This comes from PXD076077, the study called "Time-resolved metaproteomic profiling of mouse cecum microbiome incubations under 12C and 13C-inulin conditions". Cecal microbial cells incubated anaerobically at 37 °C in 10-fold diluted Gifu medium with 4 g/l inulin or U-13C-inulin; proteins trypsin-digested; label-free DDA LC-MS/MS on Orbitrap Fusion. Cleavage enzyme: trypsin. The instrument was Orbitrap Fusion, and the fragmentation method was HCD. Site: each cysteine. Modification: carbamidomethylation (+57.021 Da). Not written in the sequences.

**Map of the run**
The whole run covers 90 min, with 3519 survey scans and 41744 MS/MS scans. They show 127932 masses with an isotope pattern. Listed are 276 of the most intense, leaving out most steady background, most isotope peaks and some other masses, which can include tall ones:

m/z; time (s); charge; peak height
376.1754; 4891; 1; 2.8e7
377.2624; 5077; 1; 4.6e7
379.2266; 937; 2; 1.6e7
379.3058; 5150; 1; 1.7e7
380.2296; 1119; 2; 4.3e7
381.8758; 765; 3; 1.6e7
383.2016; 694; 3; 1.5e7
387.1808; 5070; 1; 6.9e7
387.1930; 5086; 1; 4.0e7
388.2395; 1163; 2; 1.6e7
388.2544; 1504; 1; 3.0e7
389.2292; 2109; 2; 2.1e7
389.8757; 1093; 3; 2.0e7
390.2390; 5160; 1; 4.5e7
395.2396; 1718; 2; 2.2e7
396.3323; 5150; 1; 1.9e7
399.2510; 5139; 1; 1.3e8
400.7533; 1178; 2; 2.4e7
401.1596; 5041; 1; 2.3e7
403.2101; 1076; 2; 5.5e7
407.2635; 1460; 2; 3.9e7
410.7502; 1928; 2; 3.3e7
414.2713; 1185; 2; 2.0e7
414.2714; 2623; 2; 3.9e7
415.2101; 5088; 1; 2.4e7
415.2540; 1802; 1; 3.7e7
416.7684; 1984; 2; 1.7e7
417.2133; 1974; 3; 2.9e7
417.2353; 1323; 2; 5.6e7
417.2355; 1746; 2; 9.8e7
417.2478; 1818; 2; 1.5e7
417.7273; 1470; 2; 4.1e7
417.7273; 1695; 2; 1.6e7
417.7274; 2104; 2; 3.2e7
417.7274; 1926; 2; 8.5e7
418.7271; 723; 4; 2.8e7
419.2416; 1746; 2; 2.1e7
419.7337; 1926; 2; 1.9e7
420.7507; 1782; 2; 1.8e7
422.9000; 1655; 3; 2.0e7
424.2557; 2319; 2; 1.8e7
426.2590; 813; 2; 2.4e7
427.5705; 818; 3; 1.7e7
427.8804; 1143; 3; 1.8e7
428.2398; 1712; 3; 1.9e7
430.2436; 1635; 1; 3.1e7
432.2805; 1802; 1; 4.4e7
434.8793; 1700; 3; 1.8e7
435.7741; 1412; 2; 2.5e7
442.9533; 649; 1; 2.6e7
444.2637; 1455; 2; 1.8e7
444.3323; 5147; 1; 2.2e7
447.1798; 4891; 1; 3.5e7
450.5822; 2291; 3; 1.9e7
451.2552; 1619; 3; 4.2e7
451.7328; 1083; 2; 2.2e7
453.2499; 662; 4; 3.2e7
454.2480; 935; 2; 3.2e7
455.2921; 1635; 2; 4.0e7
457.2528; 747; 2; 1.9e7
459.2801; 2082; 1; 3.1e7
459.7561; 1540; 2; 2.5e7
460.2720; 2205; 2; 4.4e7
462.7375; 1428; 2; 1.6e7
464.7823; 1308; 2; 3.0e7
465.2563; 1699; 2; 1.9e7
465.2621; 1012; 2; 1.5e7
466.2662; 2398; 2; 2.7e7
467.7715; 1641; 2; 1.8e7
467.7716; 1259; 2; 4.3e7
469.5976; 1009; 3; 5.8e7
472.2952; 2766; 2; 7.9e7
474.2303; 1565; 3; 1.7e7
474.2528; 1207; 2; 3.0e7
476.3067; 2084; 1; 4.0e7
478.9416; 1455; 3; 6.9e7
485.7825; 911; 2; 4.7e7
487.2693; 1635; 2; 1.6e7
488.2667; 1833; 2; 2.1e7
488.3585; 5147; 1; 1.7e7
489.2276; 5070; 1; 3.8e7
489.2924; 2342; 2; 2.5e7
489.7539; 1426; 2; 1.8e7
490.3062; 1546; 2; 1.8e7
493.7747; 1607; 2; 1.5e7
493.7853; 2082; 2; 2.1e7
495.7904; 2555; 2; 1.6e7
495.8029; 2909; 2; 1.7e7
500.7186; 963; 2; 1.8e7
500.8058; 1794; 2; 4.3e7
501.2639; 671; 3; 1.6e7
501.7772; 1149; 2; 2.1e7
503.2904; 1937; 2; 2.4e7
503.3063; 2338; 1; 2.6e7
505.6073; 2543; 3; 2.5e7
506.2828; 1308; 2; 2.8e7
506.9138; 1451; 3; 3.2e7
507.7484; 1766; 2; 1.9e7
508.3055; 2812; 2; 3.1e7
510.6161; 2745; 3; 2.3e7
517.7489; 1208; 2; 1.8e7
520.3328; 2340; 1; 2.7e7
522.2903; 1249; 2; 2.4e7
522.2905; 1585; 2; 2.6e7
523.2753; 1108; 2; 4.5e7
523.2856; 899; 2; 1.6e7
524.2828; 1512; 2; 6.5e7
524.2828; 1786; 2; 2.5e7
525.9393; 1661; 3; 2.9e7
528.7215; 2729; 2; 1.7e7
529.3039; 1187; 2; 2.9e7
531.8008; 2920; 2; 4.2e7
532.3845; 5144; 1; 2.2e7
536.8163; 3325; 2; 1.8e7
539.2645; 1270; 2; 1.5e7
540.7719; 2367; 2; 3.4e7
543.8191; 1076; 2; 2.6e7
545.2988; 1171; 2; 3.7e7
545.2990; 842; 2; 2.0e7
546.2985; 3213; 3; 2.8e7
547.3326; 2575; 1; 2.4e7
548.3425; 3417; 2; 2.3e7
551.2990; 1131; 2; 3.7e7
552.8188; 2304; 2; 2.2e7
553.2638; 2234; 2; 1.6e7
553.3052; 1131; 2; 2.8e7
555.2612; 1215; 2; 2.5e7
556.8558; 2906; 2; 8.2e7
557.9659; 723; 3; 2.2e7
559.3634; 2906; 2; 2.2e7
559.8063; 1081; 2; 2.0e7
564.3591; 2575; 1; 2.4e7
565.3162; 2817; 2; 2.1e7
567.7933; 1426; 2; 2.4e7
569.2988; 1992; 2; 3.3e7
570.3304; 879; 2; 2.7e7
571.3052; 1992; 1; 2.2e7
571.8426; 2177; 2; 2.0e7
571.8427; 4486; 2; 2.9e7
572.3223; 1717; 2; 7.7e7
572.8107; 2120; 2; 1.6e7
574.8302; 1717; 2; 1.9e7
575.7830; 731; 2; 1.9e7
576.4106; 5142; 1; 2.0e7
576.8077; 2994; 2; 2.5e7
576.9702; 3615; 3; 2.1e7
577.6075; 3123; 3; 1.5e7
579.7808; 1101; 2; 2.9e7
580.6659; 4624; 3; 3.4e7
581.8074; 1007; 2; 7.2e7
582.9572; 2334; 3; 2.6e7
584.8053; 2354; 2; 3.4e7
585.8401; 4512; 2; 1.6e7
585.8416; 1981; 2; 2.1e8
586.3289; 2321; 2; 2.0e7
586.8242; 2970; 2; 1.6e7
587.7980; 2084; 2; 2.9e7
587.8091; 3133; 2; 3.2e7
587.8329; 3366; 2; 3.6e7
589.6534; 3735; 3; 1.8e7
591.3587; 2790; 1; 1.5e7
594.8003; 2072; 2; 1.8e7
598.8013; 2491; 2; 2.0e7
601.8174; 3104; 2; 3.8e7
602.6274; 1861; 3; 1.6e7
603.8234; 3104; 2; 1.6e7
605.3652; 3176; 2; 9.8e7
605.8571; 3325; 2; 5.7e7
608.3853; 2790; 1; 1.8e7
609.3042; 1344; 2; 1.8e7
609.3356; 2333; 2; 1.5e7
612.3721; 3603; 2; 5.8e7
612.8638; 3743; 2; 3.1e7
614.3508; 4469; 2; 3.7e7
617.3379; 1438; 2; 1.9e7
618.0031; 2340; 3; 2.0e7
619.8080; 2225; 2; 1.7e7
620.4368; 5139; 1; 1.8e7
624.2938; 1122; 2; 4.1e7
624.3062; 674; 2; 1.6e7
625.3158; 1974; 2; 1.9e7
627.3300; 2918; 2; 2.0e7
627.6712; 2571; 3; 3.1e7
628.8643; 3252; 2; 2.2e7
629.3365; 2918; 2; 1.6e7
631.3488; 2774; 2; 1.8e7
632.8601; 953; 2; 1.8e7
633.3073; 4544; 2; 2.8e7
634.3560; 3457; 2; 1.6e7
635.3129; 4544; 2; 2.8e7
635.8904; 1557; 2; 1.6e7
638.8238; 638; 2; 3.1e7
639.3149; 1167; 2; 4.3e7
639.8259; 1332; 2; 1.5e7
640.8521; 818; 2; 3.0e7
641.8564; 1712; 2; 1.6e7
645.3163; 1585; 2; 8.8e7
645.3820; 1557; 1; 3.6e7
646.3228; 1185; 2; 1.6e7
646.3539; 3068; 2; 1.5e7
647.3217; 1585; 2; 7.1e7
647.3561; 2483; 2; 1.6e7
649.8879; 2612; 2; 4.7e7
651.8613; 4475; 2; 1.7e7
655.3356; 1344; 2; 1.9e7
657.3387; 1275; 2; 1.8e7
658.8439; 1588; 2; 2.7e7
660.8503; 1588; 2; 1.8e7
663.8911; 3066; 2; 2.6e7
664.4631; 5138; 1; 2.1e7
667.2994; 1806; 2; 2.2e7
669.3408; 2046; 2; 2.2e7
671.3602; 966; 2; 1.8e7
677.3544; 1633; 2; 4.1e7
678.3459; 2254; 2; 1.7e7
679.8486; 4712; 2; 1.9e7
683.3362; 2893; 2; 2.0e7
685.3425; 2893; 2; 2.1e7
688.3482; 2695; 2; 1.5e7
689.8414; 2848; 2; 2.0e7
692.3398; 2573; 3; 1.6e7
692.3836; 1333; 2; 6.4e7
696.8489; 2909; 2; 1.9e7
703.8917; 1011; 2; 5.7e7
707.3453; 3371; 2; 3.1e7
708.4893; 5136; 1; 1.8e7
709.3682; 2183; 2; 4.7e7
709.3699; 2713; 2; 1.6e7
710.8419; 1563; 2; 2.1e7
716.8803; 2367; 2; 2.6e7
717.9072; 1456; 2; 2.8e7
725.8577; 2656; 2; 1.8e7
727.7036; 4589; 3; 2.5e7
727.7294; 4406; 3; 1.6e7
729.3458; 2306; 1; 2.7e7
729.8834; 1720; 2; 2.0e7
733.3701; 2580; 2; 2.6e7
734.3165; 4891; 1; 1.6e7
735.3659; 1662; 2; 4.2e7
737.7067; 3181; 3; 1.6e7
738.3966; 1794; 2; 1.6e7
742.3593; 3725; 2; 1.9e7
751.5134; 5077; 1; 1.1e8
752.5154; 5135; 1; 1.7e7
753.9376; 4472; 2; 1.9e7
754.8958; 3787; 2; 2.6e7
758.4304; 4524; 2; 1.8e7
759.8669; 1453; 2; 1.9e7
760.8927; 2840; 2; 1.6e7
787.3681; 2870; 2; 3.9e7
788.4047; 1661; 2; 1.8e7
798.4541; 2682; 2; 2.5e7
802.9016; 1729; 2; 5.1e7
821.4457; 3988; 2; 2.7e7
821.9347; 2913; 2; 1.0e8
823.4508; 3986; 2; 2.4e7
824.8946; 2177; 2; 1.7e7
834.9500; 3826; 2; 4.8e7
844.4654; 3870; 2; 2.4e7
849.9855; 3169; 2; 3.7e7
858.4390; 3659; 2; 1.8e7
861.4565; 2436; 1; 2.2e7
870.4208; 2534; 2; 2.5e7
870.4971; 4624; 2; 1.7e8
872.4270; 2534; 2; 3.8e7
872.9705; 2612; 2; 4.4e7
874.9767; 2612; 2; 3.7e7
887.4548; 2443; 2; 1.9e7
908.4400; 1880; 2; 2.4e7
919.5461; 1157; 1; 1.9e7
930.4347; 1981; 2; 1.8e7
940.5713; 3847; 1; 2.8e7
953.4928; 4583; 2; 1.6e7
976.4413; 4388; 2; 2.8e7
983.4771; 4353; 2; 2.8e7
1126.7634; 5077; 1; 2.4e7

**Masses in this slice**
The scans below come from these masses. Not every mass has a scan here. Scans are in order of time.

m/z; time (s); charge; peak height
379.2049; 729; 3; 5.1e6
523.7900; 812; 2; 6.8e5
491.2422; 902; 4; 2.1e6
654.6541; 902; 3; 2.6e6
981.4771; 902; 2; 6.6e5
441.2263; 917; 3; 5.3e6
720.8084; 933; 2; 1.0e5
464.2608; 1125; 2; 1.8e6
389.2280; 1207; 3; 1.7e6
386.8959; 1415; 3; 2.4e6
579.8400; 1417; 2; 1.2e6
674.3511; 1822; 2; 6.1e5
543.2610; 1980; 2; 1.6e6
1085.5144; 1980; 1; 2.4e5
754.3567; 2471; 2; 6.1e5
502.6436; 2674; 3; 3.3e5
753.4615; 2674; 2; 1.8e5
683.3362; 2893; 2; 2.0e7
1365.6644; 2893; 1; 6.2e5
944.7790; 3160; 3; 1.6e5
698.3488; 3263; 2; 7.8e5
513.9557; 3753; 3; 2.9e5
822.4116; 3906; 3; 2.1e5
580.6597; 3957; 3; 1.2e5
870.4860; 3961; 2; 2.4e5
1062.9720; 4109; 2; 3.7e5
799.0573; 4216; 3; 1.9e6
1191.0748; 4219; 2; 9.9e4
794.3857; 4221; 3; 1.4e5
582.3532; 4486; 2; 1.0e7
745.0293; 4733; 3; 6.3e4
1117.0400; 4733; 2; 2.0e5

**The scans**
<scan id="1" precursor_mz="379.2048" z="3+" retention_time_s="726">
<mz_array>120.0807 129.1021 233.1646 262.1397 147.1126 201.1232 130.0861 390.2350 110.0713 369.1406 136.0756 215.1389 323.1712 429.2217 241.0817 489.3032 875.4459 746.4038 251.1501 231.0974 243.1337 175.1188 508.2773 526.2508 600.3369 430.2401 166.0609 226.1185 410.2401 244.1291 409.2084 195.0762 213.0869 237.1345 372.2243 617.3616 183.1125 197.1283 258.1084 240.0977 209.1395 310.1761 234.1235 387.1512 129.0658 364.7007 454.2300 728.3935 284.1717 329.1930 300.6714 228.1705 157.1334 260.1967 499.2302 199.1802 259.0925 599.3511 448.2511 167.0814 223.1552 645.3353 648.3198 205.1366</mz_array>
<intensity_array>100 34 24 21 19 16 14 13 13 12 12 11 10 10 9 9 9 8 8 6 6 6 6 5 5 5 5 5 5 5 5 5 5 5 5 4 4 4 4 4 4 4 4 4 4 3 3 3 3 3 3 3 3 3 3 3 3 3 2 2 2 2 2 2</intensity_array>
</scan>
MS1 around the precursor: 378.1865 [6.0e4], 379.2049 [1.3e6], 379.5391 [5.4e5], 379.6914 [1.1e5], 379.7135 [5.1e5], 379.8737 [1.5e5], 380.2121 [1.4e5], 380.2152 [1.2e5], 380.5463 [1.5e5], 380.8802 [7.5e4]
Peak identities: none made
Possible peptides: no peptide assigned

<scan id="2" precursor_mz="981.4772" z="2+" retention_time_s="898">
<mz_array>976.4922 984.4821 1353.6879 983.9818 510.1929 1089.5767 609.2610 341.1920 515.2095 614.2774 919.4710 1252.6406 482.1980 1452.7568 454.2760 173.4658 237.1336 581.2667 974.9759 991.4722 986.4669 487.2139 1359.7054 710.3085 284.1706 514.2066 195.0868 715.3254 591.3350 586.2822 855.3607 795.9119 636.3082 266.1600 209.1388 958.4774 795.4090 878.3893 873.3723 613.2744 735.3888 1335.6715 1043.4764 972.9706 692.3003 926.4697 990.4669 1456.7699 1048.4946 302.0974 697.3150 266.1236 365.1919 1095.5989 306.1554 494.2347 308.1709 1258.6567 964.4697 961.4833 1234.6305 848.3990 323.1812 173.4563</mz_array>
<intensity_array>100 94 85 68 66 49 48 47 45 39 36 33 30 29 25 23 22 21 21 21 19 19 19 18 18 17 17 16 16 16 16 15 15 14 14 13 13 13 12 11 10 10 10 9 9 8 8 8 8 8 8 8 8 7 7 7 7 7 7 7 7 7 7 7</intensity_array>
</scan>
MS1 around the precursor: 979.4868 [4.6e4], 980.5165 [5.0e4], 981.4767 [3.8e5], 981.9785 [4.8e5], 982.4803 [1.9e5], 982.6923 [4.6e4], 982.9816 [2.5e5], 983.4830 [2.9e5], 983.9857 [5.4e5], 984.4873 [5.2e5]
Peak identities: 284.1706 y2+ +HK, 341.1920 y3+ +G, 454.2760 y4+ +I, 591.3350 y5+ +H, 735.3888 y7+ +GS, 919.4710 y9+ +PS, 976.4922 y10+ +G, 1089.5767 y11+ +L, 1252.6406 y12+ +Y, 1353.6879 y13+ +T, 1452.7568 y14+ +V, 795.4090 y15++ +H, 302.0974 b3+ +DEG, 510.1929 b5+ +AH, 609.2610 b6+ +V, 710.3085 b7+ +T, 873.3723 b8+ +Y, 1043.4764 b10+ +LG, 266.1600 y2-H2O+, 323.1812 y3-H2O+, 958.4774 y10-H2O+, 1234.6305 y12-H2O+, 1335.6715 y13-H2O+, 692.3003 b7-H2O+, 855.3607 b8-H2O+, 482.1980 a5+, 581.2667 a6+, 195.0868 internal-GH, 209.1388 internal-HV-CO, 237.1336 internal-HV, 266.1236 internal-GAH, 308.1709 internal-AHV, 365.1919 internal-GAHV, 795.9119 y15++ isotope
Possible peptides:
* DEGAHVTYLGPSGSHIGHK (0.99)

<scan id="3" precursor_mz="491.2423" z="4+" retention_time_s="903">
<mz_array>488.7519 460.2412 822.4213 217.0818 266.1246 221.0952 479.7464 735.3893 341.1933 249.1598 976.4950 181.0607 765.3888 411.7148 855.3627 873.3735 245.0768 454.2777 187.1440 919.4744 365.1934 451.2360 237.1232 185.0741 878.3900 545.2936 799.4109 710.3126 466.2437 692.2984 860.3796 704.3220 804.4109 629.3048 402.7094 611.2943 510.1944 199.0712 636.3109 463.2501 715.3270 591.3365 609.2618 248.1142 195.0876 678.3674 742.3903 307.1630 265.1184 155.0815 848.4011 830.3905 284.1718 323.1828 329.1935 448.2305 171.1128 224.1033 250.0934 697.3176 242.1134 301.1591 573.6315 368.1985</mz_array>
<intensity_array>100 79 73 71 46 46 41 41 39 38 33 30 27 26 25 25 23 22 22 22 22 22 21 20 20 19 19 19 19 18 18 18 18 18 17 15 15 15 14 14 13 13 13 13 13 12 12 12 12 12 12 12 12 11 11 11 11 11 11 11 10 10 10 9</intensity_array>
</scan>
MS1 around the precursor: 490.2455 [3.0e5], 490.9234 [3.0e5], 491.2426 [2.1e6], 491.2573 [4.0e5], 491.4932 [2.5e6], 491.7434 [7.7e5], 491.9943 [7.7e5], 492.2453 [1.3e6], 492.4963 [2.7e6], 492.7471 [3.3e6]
Same neutral mass as scan 2, in a different charge state and at about the same time. Shared peaks include that scan's b8+, y2+, y3+, y4+, y5+, y7+, y9+ and y10+.
Peak identities: 284.1718 y2+ +HK, 341.1933 y3+ +G, 454.2777 y4+ +I, 591.3365 y5+ +H, 678.3674 y6+ +S, 735.3893 y7+ +G, 368.1985 y7++, 822.4213 y8+ +S, 411.7148 y8++, 919.4744 y9+ +P, 460.2412 y9++, 307.1630 y9+++, 976.4950 y10+ +G, 488.7519 y10++, 545.2936 y11++ +L, 245.0768 b2+ +DE, 510.1944 b5+ +GAH, 609.2618 b6+ +V, 710.3126 b7+ +T, 873.3735 b8+ +Y, 323.1828 y3-H2O+, 804.4109 y8-H2O+, 402.7094 y8-H2O++, 451.2360 y9-H2O++, 479.7464 y10-H2O++, 692.2984 b7-H2O+, 855.3627 b8-H2O+, 217.0818 a2+, 155.0815 internal-GP, 171.1128 internal-LG, 195.0876 internal-GH, 224.1033 internal-GPS-H2O, 237.1232 internal-TY-CO, 242.1134 internal-GPS, 265.1184 internal-TY, 266.1246 internal-GAH, 365.1934 internal-GAHV
Possible peptides:
* DEGAHVTYLGPSGSHIGHK (0.99)

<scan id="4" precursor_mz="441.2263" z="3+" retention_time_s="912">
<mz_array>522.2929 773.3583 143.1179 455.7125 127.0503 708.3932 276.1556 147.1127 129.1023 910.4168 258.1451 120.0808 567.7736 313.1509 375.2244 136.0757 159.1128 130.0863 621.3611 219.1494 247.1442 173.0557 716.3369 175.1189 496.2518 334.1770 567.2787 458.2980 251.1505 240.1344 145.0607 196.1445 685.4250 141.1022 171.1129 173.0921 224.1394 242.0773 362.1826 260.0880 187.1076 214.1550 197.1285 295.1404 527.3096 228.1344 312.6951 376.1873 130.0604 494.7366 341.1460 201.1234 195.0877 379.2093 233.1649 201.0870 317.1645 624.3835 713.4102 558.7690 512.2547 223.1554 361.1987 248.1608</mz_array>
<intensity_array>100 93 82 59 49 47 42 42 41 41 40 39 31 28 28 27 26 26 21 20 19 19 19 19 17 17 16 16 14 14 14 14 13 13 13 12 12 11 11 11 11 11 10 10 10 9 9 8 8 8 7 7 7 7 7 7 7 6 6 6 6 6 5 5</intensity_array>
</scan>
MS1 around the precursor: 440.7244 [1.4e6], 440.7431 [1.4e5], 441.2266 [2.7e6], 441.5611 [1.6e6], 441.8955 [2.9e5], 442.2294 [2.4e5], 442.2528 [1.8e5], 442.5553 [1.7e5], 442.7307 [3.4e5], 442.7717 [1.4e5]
Peak identities: 175.1189 y1+ +R, 496.2518 y4+ +GYT, 716.3369 y6+ +GY, 773.3583 y7+ +G, 910.4168 y8+ +H, 455.7125 y8++, 512.2547 y9++ +L, 171.1129 b2+ +AV, 567.2787 y10-H2O++, 567.7736 y10-NH3++, 143.1179 a2+, 379.2093 internal-QLH, 136.0757 imm. Y
Possible peptides:
* AVQLHGGYGYTR (0.95)
* AVQIHGGYGYTR (0.05)
Mass alone cannot separate the I and L versions.

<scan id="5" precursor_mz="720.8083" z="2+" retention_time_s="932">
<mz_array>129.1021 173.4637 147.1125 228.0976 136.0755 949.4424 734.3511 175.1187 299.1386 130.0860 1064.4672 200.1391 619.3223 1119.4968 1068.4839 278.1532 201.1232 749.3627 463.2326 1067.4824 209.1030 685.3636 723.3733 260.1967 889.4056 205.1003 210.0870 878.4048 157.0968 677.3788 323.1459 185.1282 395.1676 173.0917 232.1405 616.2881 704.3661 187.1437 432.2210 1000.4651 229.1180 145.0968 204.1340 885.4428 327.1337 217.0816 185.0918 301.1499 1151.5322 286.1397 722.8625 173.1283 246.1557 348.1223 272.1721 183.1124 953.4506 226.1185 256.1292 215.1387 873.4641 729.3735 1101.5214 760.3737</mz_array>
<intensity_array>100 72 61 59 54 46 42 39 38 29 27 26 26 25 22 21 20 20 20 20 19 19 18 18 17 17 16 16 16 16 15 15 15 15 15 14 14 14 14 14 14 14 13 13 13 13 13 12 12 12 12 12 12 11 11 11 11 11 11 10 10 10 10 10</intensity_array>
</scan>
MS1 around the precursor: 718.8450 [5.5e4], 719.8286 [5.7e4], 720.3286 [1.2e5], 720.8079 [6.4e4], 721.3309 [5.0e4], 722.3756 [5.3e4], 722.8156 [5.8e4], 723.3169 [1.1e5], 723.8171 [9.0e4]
Peak identities: 147.1125 y1+ +K, 278.1532 y2+ +M, 463.2326 y4+ +NA, 619.3223 y6+ +GV, 734.3511 y7+ +N(deam), 949.4424 y9+ +SQ, 1064.4672 y10+ +D, 129.1021 y1-H2O+, 130.0860 y1-NH3+, 228.0976 b3-H2O+, 348.1223 internal-TMD
Possible peptides:
* GSTMDSQN(deam)GVNAMK (0.99)

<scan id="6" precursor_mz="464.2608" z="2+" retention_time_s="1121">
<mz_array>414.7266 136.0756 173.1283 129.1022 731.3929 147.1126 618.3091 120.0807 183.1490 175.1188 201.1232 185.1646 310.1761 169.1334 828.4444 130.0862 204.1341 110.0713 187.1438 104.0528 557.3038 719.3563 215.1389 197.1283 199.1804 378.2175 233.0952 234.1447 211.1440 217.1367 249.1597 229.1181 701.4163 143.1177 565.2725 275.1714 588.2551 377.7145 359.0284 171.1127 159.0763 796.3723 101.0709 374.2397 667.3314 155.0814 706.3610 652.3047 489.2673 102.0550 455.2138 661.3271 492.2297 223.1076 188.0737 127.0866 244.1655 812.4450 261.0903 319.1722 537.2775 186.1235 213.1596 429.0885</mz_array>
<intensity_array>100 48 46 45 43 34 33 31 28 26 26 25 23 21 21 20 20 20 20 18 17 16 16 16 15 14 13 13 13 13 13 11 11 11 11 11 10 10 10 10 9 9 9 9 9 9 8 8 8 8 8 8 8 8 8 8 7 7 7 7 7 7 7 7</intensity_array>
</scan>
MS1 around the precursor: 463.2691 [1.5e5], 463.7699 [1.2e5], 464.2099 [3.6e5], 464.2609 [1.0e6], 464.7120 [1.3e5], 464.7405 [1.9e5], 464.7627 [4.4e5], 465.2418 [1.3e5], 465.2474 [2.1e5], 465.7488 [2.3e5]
Peak identities: 147.1126 y1+ +K, 204.1341 y2+ +G, 275.1714 y3+ +A, 374.2397 y4+ +V, 489.2673 y5+ +N(deam), 618.3091 y6+ +E, 731.3929 y7+ +L, 828.4444 y8+ +P, 414.7266 y8++, 197.1283 b2+ +VP, 129.1022 y1-H2O+, 130.0862 y1-NH3+, 186.1235 y2-H2O+, 169.1334 a2+, 455.2138 internal-PLEN(deam), 102.0550 imm. E
Possible peptides:
* VPLEN(deam)VAGK (0.99)

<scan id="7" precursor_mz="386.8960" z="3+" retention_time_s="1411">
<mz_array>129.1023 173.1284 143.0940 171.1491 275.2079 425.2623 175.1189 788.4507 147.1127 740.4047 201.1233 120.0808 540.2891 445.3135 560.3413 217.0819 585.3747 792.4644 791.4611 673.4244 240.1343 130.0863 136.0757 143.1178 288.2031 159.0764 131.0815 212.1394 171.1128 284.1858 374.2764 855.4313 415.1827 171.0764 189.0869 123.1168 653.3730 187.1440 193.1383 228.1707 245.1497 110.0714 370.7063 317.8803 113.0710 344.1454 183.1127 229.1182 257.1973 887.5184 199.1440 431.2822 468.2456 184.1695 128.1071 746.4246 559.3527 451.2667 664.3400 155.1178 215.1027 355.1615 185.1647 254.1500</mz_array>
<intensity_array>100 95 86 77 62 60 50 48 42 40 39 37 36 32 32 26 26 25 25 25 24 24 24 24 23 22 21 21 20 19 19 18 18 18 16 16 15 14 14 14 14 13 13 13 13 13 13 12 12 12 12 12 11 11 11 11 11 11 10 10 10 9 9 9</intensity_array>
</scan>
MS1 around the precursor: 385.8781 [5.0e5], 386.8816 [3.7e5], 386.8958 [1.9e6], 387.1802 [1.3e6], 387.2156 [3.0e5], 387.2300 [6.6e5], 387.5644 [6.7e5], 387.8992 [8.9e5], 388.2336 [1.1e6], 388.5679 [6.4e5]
Peak identities: 147.1127 y1+ +K, 275.2079 y2+ +K, 374.2764 y3+ +V, 445.3135 y4+ +A, 560.3413 y5+ +D, 673.4244 y6+ +L, 788.4507 y7+ +D, 887.5184 y8+ +V, 171.1128 b2+ +LG, 129.1023 y1-H2O+, 130.0863 y1-NH3+, 257.1973 y2-H2O+, 254.1500 b3-H2O+, 468.2456 b5-H2O+, 143.1178 a2+, 344.1454 internal-DLD, 415.1827 internal-DLDA
Possible peptides:
* LGTVDLDAVKK (0.99)

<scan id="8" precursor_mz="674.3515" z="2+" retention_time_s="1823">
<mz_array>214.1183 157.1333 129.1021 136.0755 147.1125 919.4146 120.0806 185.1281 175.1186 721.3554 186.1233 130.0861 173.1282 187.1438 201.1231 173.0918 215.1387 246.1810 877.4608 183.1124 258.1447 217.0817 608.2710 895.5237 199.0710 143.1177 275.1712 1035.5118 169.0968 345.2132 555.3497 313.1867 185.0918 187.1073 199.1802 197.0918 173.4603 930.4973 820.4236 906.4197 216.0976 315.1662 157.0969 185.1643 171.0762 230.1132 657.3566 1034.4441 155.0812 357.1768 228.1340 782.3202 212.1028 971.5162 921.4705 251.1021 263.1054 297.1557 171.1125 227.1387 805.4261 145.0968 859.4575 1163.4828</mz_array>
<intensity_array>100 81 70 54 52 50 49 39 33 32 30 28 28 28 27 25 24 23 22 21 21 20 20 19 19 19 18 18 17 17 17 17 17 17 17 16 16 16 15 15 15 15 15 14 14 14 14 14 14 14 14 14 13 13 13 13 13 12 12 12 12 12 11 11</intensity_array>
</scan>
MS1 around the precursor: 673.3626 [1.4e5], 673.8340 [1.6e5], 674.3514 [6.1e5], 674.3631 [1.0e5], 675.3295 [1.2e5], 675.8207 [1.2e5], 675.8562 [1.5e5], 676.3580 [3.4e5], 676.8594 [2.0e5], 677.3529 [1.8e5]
Peak identities: 147.1125 y1+ +K, 275.1712 y2+ +Q, 608.2710 y5+ +AM(ox)D, 721.3554 y6+ +L, 820.4236 y7+ +V, 921.4705 y8+ +T, 1035.5118 y9+ +N, 214.1183 b2+ +VN, 313.1867 b3+ +V, 129.1021 y1-H2O+, 130.0861 y1-NH3+, 258.1447 y2-NH3+, 657.3566 y6-CH4SO+, 971.5162 y9-CH4SO+, 197.0918 b2-NH3+, 186.1233 a2+, 297.1557 internal-VNT-H2O, 315.1662 internal-VNT
Possible peptides:
* VNVNTVLAM(ox)DQK (0.99)

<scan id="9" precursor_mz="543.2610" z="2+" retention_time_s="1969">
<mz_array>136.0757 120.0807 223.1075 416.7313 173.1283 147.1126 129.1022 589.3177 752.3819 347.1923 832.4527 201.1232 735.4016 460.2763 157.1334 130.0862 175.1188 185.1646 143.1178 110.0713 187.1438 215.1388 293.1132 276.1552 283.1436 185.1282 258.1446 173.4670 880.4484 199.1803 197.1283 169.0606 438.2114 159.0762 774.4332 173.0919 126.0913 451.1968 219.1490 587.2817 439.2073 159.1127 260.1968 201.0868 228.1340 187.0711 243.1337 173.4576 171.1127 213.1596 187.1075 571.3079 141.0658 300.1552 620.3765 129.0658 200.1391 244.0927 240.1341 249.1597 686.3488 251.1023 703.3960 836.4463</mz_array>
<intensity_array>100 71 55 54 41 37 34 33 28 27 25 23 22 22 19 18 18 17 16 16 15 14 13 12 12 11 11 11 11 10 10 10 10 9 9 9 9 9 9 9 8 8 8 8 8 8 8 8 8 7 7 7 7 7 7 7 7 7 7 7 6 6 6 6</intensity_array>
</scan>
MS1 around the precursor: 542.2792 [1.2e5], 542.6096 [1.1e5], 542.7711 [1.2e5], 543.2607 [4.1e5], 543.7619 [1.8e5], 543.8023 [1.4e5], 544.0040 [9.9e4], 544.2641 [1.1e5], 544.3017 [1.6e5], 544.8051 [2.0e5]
Peak identities: 147.1126 y1+ +K, 276.1552 y2+ +E, 347.1923 y3+ +A, 460.2763 y4+ +I, 589.3177 y5+ +E, 752.3819 y6+ +Y, 187.0711 b2+ +EG, 129.1022 y1-H2O+, 130.0862 y1-NH3+, 258.1446 y2-H2O+, 571.3079 y5-H2O+, 169.0606 b2-H2O+, 159.0762 a2+, 120.0807 imm. F, 136.0757 imm. Y
Possible peptides:
* EGFYEIAEK (0.99)

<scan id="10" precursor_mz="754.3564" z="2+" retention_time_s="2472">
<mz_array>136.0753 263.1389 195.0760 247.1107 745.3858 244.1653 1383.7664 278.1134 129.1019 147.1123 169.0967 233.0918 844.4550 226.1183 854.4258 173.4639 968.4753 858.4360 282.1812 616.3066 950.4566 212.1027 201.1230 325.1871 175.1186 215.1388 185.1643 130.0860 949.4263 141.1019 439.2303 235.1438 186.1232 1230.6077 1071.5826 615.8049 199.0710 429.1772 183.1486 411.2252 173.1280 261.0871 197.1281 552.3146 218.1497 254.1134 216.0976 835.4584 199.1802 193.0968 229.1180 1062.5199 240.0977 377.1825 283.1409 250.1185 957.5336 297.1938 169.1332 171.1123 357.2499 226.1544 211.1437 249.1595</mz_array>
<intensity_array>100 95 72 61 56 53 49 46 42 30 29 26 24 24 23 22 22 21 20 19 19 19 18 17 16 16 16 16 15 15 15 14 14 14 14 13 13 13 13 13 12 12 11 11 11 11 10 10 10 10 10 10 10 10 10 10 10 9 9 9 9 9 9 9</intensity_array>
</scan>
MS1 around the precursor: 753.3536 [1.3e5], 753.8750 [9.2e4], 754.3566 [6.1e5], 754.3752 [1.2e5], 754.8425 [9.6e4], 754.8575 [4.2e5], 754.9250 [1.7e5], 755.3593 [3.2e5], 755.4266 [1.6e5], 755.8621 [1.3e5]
Peak identities: 263.1389 y2+ +PF, 377.1825 y3+ +N, 949.4263 y8+, 1062.5199 y9+ +L, 1230.6077 y11+ +PA, 615.8049 y11++, 278.1134 b2+ +YN, 261.0871 b2-NH3+, 429.1772 b4-NH3+, 250.1185 a2+, 282.1812 internal-PAL, 283.1409 internal-NPA, 411.2252 internal-PALE, 136.0753 imm. Y, 616.3066 y11++ isotope
Possible peptides:
* YNPALEEEGKNPF (0.80)

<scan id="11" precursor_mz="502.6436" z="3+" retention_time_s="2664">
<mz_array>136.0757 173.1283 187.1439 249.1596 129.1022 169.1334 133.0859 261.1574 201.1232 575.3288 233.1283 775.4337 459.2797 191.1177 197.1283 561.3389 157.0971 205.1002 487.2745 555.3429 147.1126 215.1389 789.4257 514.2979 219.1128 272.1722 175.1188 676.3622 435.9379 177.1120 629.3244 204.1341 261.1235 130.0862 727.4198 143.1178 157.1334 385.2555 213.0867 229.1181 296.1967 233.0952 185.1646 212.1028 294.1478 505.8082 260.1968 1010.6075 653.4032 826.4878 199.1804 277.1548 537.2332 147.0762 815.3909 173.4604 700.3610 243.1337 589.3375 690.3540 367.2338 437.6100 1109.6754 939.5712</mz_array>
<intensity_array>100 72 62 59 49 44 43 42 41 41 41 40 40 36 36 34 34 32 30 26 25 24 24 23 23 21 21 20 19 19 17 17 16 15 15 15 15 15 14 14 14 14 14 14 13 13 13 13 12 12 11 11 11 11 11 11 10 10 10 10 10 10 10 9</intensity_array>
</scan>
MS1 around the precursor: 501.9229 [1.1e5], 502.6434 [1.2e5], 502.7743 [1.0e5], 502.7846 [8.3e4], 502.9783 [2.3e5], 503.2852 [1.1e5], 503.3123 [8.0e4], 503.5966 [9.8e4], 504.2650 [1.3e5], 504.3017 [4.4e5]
Peak identities: 147.1126 y1+ +K, 204.1341 y2+ +G, 514.2979 y5+ +PNV, 727.4198 y7+ +GR, 826.4878 y8+ +V, 939.5712 y9+ +L, 1010.6075 y10+ +A, 505.8082 y10++, 1109.6754 y11+ +V, 555.3429 y11++, 653.4032 y13++ +PV, 435.9379 y13+++, 201.1232 b2+ +SL, 129.1022 y1-H2O+, 130.0862 y1-NH3+, 173.1283 a2+
Possible peptides:
* SLPVVALVGRPNVGK (0.99)

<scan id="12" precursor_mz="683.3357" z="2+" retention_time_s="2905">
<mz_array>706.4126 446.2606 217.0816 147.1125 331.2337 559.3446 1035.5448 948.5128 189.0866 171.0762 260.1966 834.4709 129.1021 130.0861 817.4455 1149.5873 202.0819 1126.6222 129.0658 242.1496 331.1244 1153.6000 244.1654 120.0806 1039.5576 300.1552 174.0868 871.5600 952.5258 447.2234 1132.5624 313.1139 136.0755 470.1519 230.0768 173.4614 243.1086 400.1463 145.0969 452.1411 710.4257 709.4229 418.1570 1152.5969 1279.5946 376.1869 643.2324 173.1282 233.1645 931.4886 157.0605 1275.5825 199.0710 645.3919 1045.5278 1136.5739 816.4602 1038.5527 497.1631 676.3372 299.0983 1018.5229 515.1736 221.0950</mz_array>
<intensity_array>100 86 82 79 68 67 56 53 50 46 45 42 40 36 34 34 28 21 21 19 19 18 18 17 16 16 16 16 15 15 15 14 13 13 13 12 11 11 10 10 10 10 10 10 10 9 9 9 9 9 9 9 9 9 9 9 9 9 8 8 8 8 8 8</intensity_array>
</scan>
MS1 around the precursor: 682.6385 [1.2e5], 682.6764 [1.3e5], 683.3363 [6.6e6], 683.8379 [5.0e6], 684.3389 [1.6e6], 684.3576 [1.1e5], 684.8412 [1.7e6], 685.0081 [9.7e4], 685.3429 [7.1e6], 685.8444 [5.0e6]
Peak identities: 147.1125 y1+ +K, 260.1966 y2+ +L, 331.2337 y3+ +A, 446.2606 y4+ +D, 559.3446 y5+ +L, 706.4126 y6+ +F, 834.4709 y7+ +Q, 948.5128 y8+ +N, 1035.5448 y9+ +S, 1149.5873 y10+ +N, 217.0816 b2+ +TD, 331.1244 b3+ +N, 418.1570 b4+ +S, 129.1021 y1-H2O+, 130.0861 y1-NH3+, 816.4602 y7-H2O+, 817.4455 y7-NH3+, 931.4886 y8-NH3+, 1018.5229 y9-NH3+, 1132.5624 y10-NH3+, 199.0710 b2-H2O+, 313.1139 b3-H2O+, 400.1463 b4-H2O+, 515.1736 b5-NH3+, 643.2324 b6-NH3+, 189.0866 a2+, 174.0868 internal-NS-CO, 202.0819 internal-NS, 230.0768 internal-DN, 243.1086 internal-NQ, 300.1552 internal-LDA, 376.1869 internal-FLD, 447.2234 internal-FLDA, 120.0806 imm. F
Possible peptides:
* TDNSNQFLDALK (0.99)

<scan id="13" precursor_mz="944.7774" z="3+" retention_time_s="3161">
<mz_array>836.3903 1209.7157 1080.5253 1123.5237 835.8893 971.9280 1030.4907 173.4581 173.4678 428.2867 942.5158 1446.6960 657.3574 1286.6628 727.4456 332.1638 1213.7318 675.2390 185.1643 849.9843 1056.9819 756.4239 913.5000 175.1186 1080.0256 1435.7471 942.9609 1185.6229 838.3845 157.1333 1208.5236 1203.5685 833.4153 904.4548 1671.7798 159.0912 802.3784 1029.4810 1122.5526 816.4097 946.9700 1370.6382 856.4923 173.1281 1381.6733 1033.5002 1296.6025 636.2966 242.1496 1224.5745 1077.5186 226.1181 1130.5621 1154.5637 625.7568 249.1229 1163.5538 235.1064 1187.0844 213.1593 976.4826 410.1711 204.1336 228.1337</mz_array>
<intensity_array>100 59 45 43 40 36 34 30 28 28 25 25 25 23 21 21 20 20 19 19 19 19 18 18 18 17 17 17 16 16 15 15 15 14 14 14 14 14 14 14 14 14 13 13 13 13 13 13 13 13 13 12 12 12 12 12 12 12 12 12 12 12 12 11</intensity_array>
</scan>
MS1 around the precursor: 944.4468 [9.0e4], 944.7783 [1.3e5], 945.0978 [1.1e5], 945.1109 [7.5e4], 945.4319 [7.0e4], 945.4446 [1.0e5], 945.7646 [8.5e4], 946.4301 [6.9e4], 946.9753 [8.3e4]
Peak identities: 175.1186 y1+ +R, 971.9280 y19++, 1056.9819 y21++ +GL, 1286.6628 b14+
Possible peptides:
* GYASGLAVGLPDGQMGNSEVGHLNM(ox)GAGR with an M+1 precursor (0.15)
* GYASGLAVGLPDGQM(ox)GNSEVGHLNMGAGR with an M+1 precursor (0.10)
Localization is not certain.

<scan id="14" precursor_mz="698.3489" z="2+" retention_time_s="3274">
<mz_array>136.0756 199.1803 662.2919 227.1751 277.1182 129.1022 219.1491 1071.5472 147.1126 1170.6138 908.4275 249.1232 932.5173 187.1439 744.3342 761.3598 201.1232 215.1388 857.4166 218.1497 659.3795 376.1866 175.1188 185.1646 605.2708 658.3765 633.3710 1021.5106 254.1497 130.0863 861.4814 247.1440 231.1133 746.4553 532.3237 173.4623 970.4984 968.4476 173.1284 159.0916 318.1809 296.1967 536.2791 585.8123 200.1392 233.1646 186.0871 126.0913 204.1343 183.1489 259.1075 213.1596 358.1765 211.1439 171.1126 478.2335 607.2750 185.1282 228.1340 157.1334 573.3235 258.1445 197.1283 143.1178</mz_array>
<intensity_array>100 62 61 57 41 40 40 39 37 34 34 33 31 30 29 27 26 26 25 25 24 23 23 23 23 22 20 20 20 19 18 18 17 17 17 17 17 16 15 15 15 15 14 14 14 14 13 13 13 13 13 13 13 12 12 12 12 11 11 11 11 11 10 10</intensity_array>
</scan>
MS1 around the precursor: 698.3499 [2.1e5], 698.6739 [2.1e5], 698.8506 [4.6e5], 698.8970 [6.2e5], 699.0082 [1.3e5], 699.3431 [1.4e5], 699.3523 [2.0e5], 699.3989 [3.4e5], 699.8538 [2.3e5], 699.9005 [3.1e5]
Peak identities: 175.1188 y1+ +R, 532.3237 y4+ +PLF, 633.3710 y5+ +T, 746.4553 y6+ +I, 861.4814 y7+ +D, 932.5173 y8+ +A, 136.0756 imm. Y
Possible peptides:
* YGDGAADITPLFR (0.85)
* YGDGAADLTPLFR (0.10)
Mass alone cannot separate the I and L versions.
Probable co-eluting peptide: ILVTLLHEMEAK, 2+, precursor 698.90. Ions: 147.1126 y1+, 218.1497 y2+, 227.1751 b2+, 478.2335 y4+, 607.2750 y5+, 744.3342 y6+, 857.4166 y7+, 970.4984 y8+, 1071.5472 y9+, 1170.6138 y10+

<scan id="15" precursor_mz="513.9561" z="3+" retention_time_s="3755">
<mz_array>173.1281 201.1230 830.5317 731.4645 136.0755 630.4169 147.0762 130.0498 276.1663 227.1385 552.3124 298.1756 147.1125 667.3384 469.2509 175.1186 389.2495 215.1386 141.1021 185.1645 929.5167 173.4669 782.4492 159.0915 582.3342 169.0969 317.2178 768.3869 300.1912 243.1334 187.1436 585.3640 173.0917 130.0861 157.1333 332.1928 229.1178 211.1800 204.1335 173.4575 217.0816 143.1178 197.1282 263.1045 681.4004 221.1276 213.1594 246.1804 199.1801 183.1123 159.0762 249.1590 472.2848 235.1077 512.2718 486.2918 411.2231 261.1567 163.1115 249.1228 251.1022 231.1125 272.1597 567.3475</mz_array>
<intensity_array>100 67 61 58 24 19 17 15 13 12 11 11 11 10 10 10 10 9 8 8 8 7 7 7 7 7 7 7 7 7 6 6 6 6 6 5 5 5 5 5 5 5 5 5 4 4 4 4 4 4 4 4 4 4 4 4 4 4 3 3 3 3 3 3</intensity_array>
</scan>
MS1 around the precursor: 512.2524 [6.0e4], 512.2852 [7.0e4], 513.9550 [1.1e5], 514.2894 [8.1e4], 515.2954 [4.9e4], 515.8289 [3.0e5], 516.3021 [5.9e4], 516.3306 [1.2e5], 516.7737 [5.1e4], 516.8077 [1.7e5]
Peak identities: 147.1125 y1+ +K, 204.1335 y2+ +G, 261.1567 y3+ +G, 332.1928 y4+ +A, 469.2509 y5+ +H, 582.3342 y6+ +L, 681.4004 y7+ +V, 782.4492 y8+ +T, 929.5167 y9+ +F, 169.0969 b2+ +PA, 411.2231 b4+ +LE, 512.2718 b5+ +T, 130.0861 y1-NH3+, 141.1021 a2+
Possible peptides:
* PALETVFTVLHAGGK (0.90)

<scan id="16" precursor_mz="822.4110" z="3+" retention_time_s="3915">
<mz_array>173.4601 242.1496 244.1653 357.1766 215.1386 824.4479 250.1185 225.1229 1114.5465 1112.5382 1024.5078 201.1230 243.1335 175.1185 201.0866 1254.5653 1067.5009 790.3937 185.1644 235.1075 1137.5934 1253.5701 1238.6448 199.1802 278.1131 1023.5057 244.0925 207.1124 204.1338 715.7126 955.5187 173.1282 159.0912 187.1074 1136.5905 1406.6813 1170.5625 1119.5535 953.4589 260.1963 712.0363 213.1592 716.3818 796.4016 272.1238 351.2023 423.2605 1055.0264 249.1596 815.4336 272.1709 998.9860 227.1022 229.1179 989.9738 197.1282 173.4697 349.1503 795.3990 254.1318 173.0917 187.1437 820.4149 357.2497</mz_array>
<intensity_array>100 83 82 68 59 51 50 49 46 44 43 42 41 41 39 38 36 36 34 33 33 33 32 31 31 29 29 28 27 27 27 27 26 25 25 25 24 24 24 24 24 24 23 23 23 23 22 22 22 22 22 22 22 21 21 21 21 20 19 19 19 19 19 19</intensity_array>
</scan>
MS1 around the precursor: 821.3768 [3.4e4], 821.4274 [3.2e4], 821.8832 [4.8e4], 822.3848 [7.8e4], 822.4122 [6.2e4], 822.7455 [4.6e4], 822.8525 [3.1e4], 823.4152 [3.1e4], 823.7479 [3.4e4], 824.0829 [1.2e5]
Peak identities: 260.1963 y2+ +IK, 423.2605 y3+ +Y, 1406.6813 y12+, 1055.0264 y18++, 1112.5382 y19++ +D, 242.1496 b2+ +IQ, 357.1766 b3+ +D, 989.9738 y17-NH3++, 225.1229 b2-NH3+
Possible peptides:
* IQDIQNYALSHTADETLEYIK (0.90)

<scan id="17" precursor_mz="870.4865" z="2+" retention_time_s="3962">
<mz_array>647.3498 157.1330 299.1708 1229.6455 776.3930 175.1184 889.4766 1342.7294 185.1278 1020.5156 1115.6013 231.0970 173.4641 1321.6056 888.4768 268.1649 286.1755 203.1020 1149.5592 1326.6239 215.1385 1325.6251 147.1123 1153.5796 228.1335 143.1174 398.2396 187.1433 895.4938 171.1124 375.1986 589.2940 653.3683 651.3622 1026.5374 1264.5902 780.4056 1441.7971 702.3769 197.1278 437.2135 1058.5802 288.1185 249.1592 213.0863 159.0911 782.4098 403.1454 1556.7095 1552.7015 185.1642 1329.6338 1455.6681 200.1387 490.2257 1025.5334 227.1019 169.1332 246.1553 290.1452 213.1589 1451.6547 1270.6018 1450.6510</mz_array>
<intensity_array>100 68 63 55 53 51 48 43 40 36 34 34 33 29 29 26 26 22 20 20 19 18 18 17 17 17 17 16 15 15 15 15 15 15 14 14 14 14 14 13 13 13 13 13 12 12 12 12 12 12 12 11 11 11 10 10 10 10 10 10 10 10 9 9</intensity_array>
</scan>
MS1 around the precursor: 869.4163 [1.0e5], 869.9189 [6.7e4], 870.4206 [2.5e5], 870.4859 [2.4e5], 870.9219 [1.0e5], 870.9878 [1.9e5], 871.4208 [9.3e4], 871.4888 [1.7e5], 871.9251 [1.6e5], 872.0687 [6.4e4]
Peak identities: 175.1184 y1+ +R, 246.1553 y2+ +A, 375.1986 y3+ +E, 490.2257 y4+ +D, 589.2940 y5+ +V, 702.3769 y6+ +I, 888.4768 y8+ +SV, 1058.5802 y10+ +GL, 1115.6013 y11+ +G, 1229.6455 y12+ +N, 1342.7294 y13+ +L, 1441.7971 y14+ +V, 171.1124 b2+ +VA, 299.1708 b3+ +Q, 398.2396 b4+ +V, 143.1174 a2+, 228.1335 internal-GGL
Possible peptides:
* VAQVLNGGLSVIVDEAR (0.99)

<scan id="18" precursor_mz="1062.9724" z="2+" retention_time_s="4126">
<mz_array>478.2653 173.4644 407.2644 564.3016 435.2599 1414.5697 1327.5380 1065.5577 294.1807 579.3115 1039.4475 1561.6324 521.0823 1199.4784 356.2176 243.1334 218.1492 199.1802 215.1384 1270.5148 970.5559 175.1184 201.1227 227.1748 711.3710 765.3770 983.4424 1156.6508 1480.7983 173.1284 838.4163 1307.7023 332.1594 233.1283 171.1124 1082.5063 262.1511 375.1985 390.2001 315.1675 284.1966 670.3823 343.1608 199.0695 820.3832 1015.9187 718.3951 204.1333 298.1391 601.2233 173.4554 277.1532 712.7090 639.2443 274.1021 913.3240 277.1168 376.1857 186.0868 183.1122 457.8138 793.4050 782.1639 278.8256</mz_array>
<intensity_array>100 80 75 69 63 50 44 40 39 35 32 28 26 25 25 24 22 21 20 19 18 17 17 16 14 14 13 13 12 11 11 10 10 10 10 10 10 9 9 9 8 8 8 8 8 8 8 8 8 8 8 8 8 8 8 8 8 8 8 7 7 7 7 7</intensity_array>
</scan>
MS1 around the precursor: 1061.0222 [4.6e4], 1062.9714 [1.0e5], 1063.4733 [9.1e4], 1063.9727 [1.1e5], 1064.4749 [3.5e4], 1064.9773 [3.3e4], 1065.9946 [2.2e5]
Peak identities: 218.1492 y2+ +AK, 478.2653 y4+ +PY, 579.3115 y5+ +T, 765.3770 y7+ +GE, 1039.4475 y10+ +GGC, 1199.4784 y11+ +C, 1270.5148 y12+ +A, 1327.5380 y13+ +G, 1414.5697 y14+ +S, 1561.6324 y15+ +F, 435.2599 b4+, 564.3016 b5+ +E, 711.3710 b6+ +F, 201.1227 y2-NH3+, 294.1807 a3+, 407.2644 a4+, 199.1802 internal-LL-CO, 215.1384 internal-LE-CO, 227.1748 internal-LL, 243.1334 internal-LE, 277.1168 internal-EF, 332.1594 internal-PYA, 356.2176 internal-LLE, 390.2001 internal-LEF
Possible peptides:
* (pyro)-QPLLEFSGACGGCGETPYAK (0.99)

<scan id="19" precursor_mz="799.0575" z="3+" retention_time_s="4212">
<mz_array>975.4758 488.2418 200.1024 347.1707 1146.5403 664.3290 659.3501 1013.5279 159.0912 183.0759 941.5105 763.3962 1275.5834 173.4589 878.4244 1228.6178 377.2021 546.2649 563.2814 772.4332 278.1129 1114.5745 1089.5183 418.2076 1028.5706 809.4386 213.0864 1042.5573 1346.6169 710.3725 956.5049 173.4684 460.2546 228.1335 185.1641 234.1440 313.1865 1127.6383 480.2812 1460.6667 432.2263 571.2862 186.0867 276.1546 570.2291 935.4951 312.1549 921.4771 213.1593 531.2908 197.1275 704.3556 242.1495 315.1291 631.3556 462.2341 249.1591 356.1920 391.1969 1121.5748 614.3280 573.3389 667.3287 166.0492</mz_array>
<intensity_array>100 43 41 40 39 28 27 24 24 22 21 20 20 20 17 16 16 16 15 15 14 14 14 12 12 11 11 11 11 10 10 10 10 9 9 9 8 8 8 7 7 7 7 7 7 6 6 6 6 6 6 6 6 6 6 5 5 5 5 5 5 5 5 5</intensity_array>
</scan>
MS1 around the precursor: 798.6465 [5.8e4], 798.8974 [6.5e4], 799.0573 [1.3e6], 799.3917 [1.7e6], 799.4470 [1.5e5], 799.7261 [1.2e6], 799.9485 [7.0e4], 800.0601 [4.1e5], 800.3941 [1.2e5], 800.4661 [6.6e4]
Peak identities: none made
Possible peptides: no confident match

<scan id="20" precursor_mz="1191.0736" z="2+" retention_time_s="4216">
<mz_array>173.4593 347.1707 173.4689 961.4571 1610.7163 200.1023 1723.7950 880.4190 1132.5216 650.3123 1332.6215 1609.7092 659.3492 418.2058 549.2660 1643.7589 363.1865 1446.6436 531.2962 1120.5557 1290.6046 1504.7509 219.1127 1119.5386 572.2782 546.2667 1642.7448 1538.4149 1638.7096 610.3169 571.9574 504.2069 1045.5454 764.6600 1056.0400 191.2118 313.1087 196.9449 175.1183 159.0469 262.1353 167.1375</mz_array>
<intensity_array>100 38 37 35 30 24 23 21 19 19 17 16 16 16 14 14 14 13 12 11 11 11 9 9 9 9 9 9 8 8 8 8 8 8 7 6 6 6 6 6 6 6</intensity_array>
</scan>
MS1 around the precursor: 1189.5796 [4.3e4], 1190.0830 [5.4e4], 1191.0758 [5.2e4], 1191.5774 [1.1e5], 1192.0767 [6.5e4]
Peak identities: 262.1353 y2+ +DK, 363.1865 y3+ +T, 549.2660 y4+ +W, 650.3123 y5+ +T, 961.4571 y8+ +PDV, 1132.5216 y10+ +GN, 1446.6436 y13+ +NAE, 1609.7092 y14+ +Y, 200.1023 b2+ +AQ, 347.1707 b3+ +F, 418.2058 b4+ +A, 546.2667 b5+ +Q, 659.3492 b6+ +I, 504.2069 internal-TWTD, 1610.7163 y14+ isotope
Possible peptides:
* AQFAQILYNAEGNPDVTWTDK (0.99)

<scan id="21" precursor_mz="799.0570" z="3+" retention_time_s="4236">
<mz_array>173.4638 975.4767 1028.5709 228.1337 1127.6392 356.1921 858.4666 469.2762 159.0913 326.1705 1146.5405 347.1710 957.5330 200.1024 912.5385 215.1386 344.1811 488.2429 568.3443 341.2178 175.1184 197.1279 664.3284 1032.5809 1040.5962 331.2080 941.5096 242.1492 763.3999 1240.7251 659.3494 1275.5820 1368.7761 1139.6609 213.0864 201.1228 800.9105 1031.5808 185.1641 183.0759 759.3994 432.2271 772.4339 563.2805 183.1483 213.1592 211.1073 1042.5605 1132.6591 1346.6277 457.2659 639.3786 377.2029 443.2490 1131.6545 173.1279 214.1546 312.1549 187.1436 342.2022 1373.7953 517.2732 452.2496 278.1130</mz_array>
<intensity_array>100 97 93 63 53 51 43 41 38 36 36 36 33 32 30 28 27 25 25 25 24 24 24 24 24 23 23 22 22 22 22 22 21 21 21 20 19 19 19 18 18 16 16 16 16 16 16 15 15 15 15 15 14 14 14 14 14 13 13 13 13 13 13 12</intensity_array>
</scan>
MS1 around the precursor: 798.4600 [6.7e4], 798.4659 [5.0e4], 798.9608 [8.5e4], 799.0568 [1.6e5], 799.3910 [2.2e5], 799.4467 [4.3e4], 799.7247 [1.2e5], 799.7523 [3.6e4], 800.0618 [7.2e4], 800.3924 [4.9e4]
Peak identities: none made
Possible peptides: unassigned

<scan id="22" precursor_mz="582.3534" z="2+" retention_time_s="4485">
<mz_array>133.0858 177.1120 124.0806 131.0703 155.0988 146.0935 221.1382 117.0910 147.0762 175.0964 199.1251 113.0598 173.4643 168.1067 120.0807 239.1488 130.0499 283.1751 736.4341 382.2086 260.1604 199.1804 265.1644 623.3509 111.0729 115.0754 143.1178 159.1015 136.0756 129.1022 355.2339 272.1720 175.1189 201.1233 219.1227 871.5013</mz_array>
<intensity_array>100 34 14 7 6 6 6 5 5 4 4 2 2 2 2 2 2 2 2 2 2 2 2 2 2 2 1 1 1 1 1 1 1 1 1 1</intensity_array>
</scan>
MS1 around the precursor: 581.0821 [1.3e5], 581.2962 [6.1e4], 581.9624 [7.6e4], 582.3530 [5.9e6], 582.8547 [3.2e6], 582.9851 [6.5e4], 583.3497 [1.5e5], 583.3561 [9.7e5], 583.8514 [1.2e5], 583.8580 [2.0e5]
Peak identities: none made
Possible peptides: unknown

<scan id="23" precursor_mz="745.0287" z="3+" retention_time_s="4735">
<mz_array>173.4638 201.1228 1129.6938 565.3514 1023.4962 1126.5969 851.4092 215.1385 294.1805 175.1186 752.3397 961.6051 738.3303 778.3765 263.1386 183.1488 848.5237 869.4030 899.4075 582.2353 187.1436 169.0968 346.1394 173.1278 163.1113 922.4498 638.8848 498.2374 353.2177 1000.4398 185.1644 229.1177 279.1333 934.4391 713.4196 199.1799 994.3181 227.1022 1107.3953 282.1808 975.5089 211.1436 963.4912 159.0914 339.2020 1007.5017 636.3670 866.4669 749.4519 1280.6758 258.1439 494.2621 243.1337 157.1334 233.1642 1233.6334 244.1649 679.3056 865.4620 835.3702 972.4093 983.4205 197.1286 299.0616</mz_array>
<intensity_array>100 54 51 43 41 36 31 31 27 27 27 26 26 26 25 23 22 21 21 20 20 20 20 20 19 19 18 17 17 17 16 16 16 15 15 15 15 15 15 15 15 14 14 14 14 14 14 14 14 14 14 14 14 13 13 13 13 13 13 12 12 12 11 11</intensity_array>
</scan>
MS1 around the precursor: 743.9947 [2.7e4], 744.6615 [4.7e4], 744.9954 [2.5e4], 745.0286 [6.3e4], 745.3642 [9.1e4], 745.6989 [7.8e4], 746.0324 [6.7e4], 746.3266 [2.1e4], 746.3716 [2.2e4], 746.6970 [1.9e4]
Peak identities: 494.2621 y4+, 738.3303 y6+ +ED, 851.4092 y7+ +I, 922.4498 y8+ +A, 1023.4962 y9+ +T, 1233.6334 y11+ +PL, 215.1385 b2+ +LT, 869.4030 b7+, 1000.4398 b8+ +M, 258.1439 y2-H2O+, 197.1286 b2-H2O+, 983.4205 b8-NH3+, 187.1436 a2+
Possible peptides:
* LTYTQFDMPLTAIEDFAEK (0.90)

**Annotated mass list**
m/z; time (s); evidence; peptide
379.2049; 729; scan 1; unknown
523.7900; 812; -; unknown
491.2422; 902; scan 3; DEGAHVTYLGPSGSHIGHK
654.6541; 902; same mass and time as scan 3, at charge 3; DEGAHVTYLGPSGSHIGHK
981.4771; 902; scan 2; DEGAHVTYLGPSGSHIGHK
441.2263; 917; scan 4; AVQLHGGYGYTR
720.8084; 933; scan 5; GSTMDSQN(deam)GVNAMK
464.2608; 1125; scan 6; VPLEN(deam)VAGK
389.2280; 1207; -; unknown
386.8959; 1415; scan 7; LGTVDLDAVKK
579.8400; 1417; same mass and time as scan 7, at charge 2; LGTVDLDAVKK
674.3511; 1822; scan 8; VNVNTVLAM(ox)DQK
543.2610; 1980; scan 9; EGFYEIAEK
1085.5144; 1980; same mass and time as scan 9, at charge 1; EGFYEIAEK
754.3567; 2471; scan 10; YNPALEEEGKNPF (uncertain)
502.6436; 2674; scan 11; SLPVVALVGRPNVGK
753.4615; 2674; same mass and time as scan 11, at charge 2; SLPVVALVGRPNVGK
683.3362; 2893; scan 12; TDNSNQFLDALK
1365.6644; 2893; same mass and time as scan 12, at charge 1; TDNSNQFLDALK
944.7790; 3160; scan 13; GYASGLAVGLPDGQMGNSEVGHLNM(ox)GAGR with an M+1 precursor (only a guess)
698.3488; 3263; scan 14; YGDGAADITPLFR
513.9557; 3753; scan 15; PALETVFTVLHAGGK
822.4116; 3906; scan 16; IQDIQNYALSHTADETLEYIK
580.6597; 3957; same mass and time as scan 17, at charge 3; VAQVLNGGLSVIVDEAR
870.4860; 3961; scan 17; VAQVLNGGLSVIVDEAR
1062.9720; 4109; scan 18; (pyro)-QPLLEFSGACGGCGETPYAK
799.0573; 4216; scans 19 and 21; unknown
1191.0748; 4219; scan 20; AQFAQILYNAEGNPDVTWTDK
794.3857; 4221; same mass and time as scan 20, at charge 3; AQFAQILYNAEGNPDVTWTDK
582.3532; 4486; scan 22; probably a PEG-type polymer or detergent, one of a series with steps of C2H4O
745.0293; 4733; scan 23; LTYTQFDMPLTAIEDFAEK
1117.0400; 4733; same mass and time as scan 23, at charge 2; LTYTQFDMPLTAIEDFAEK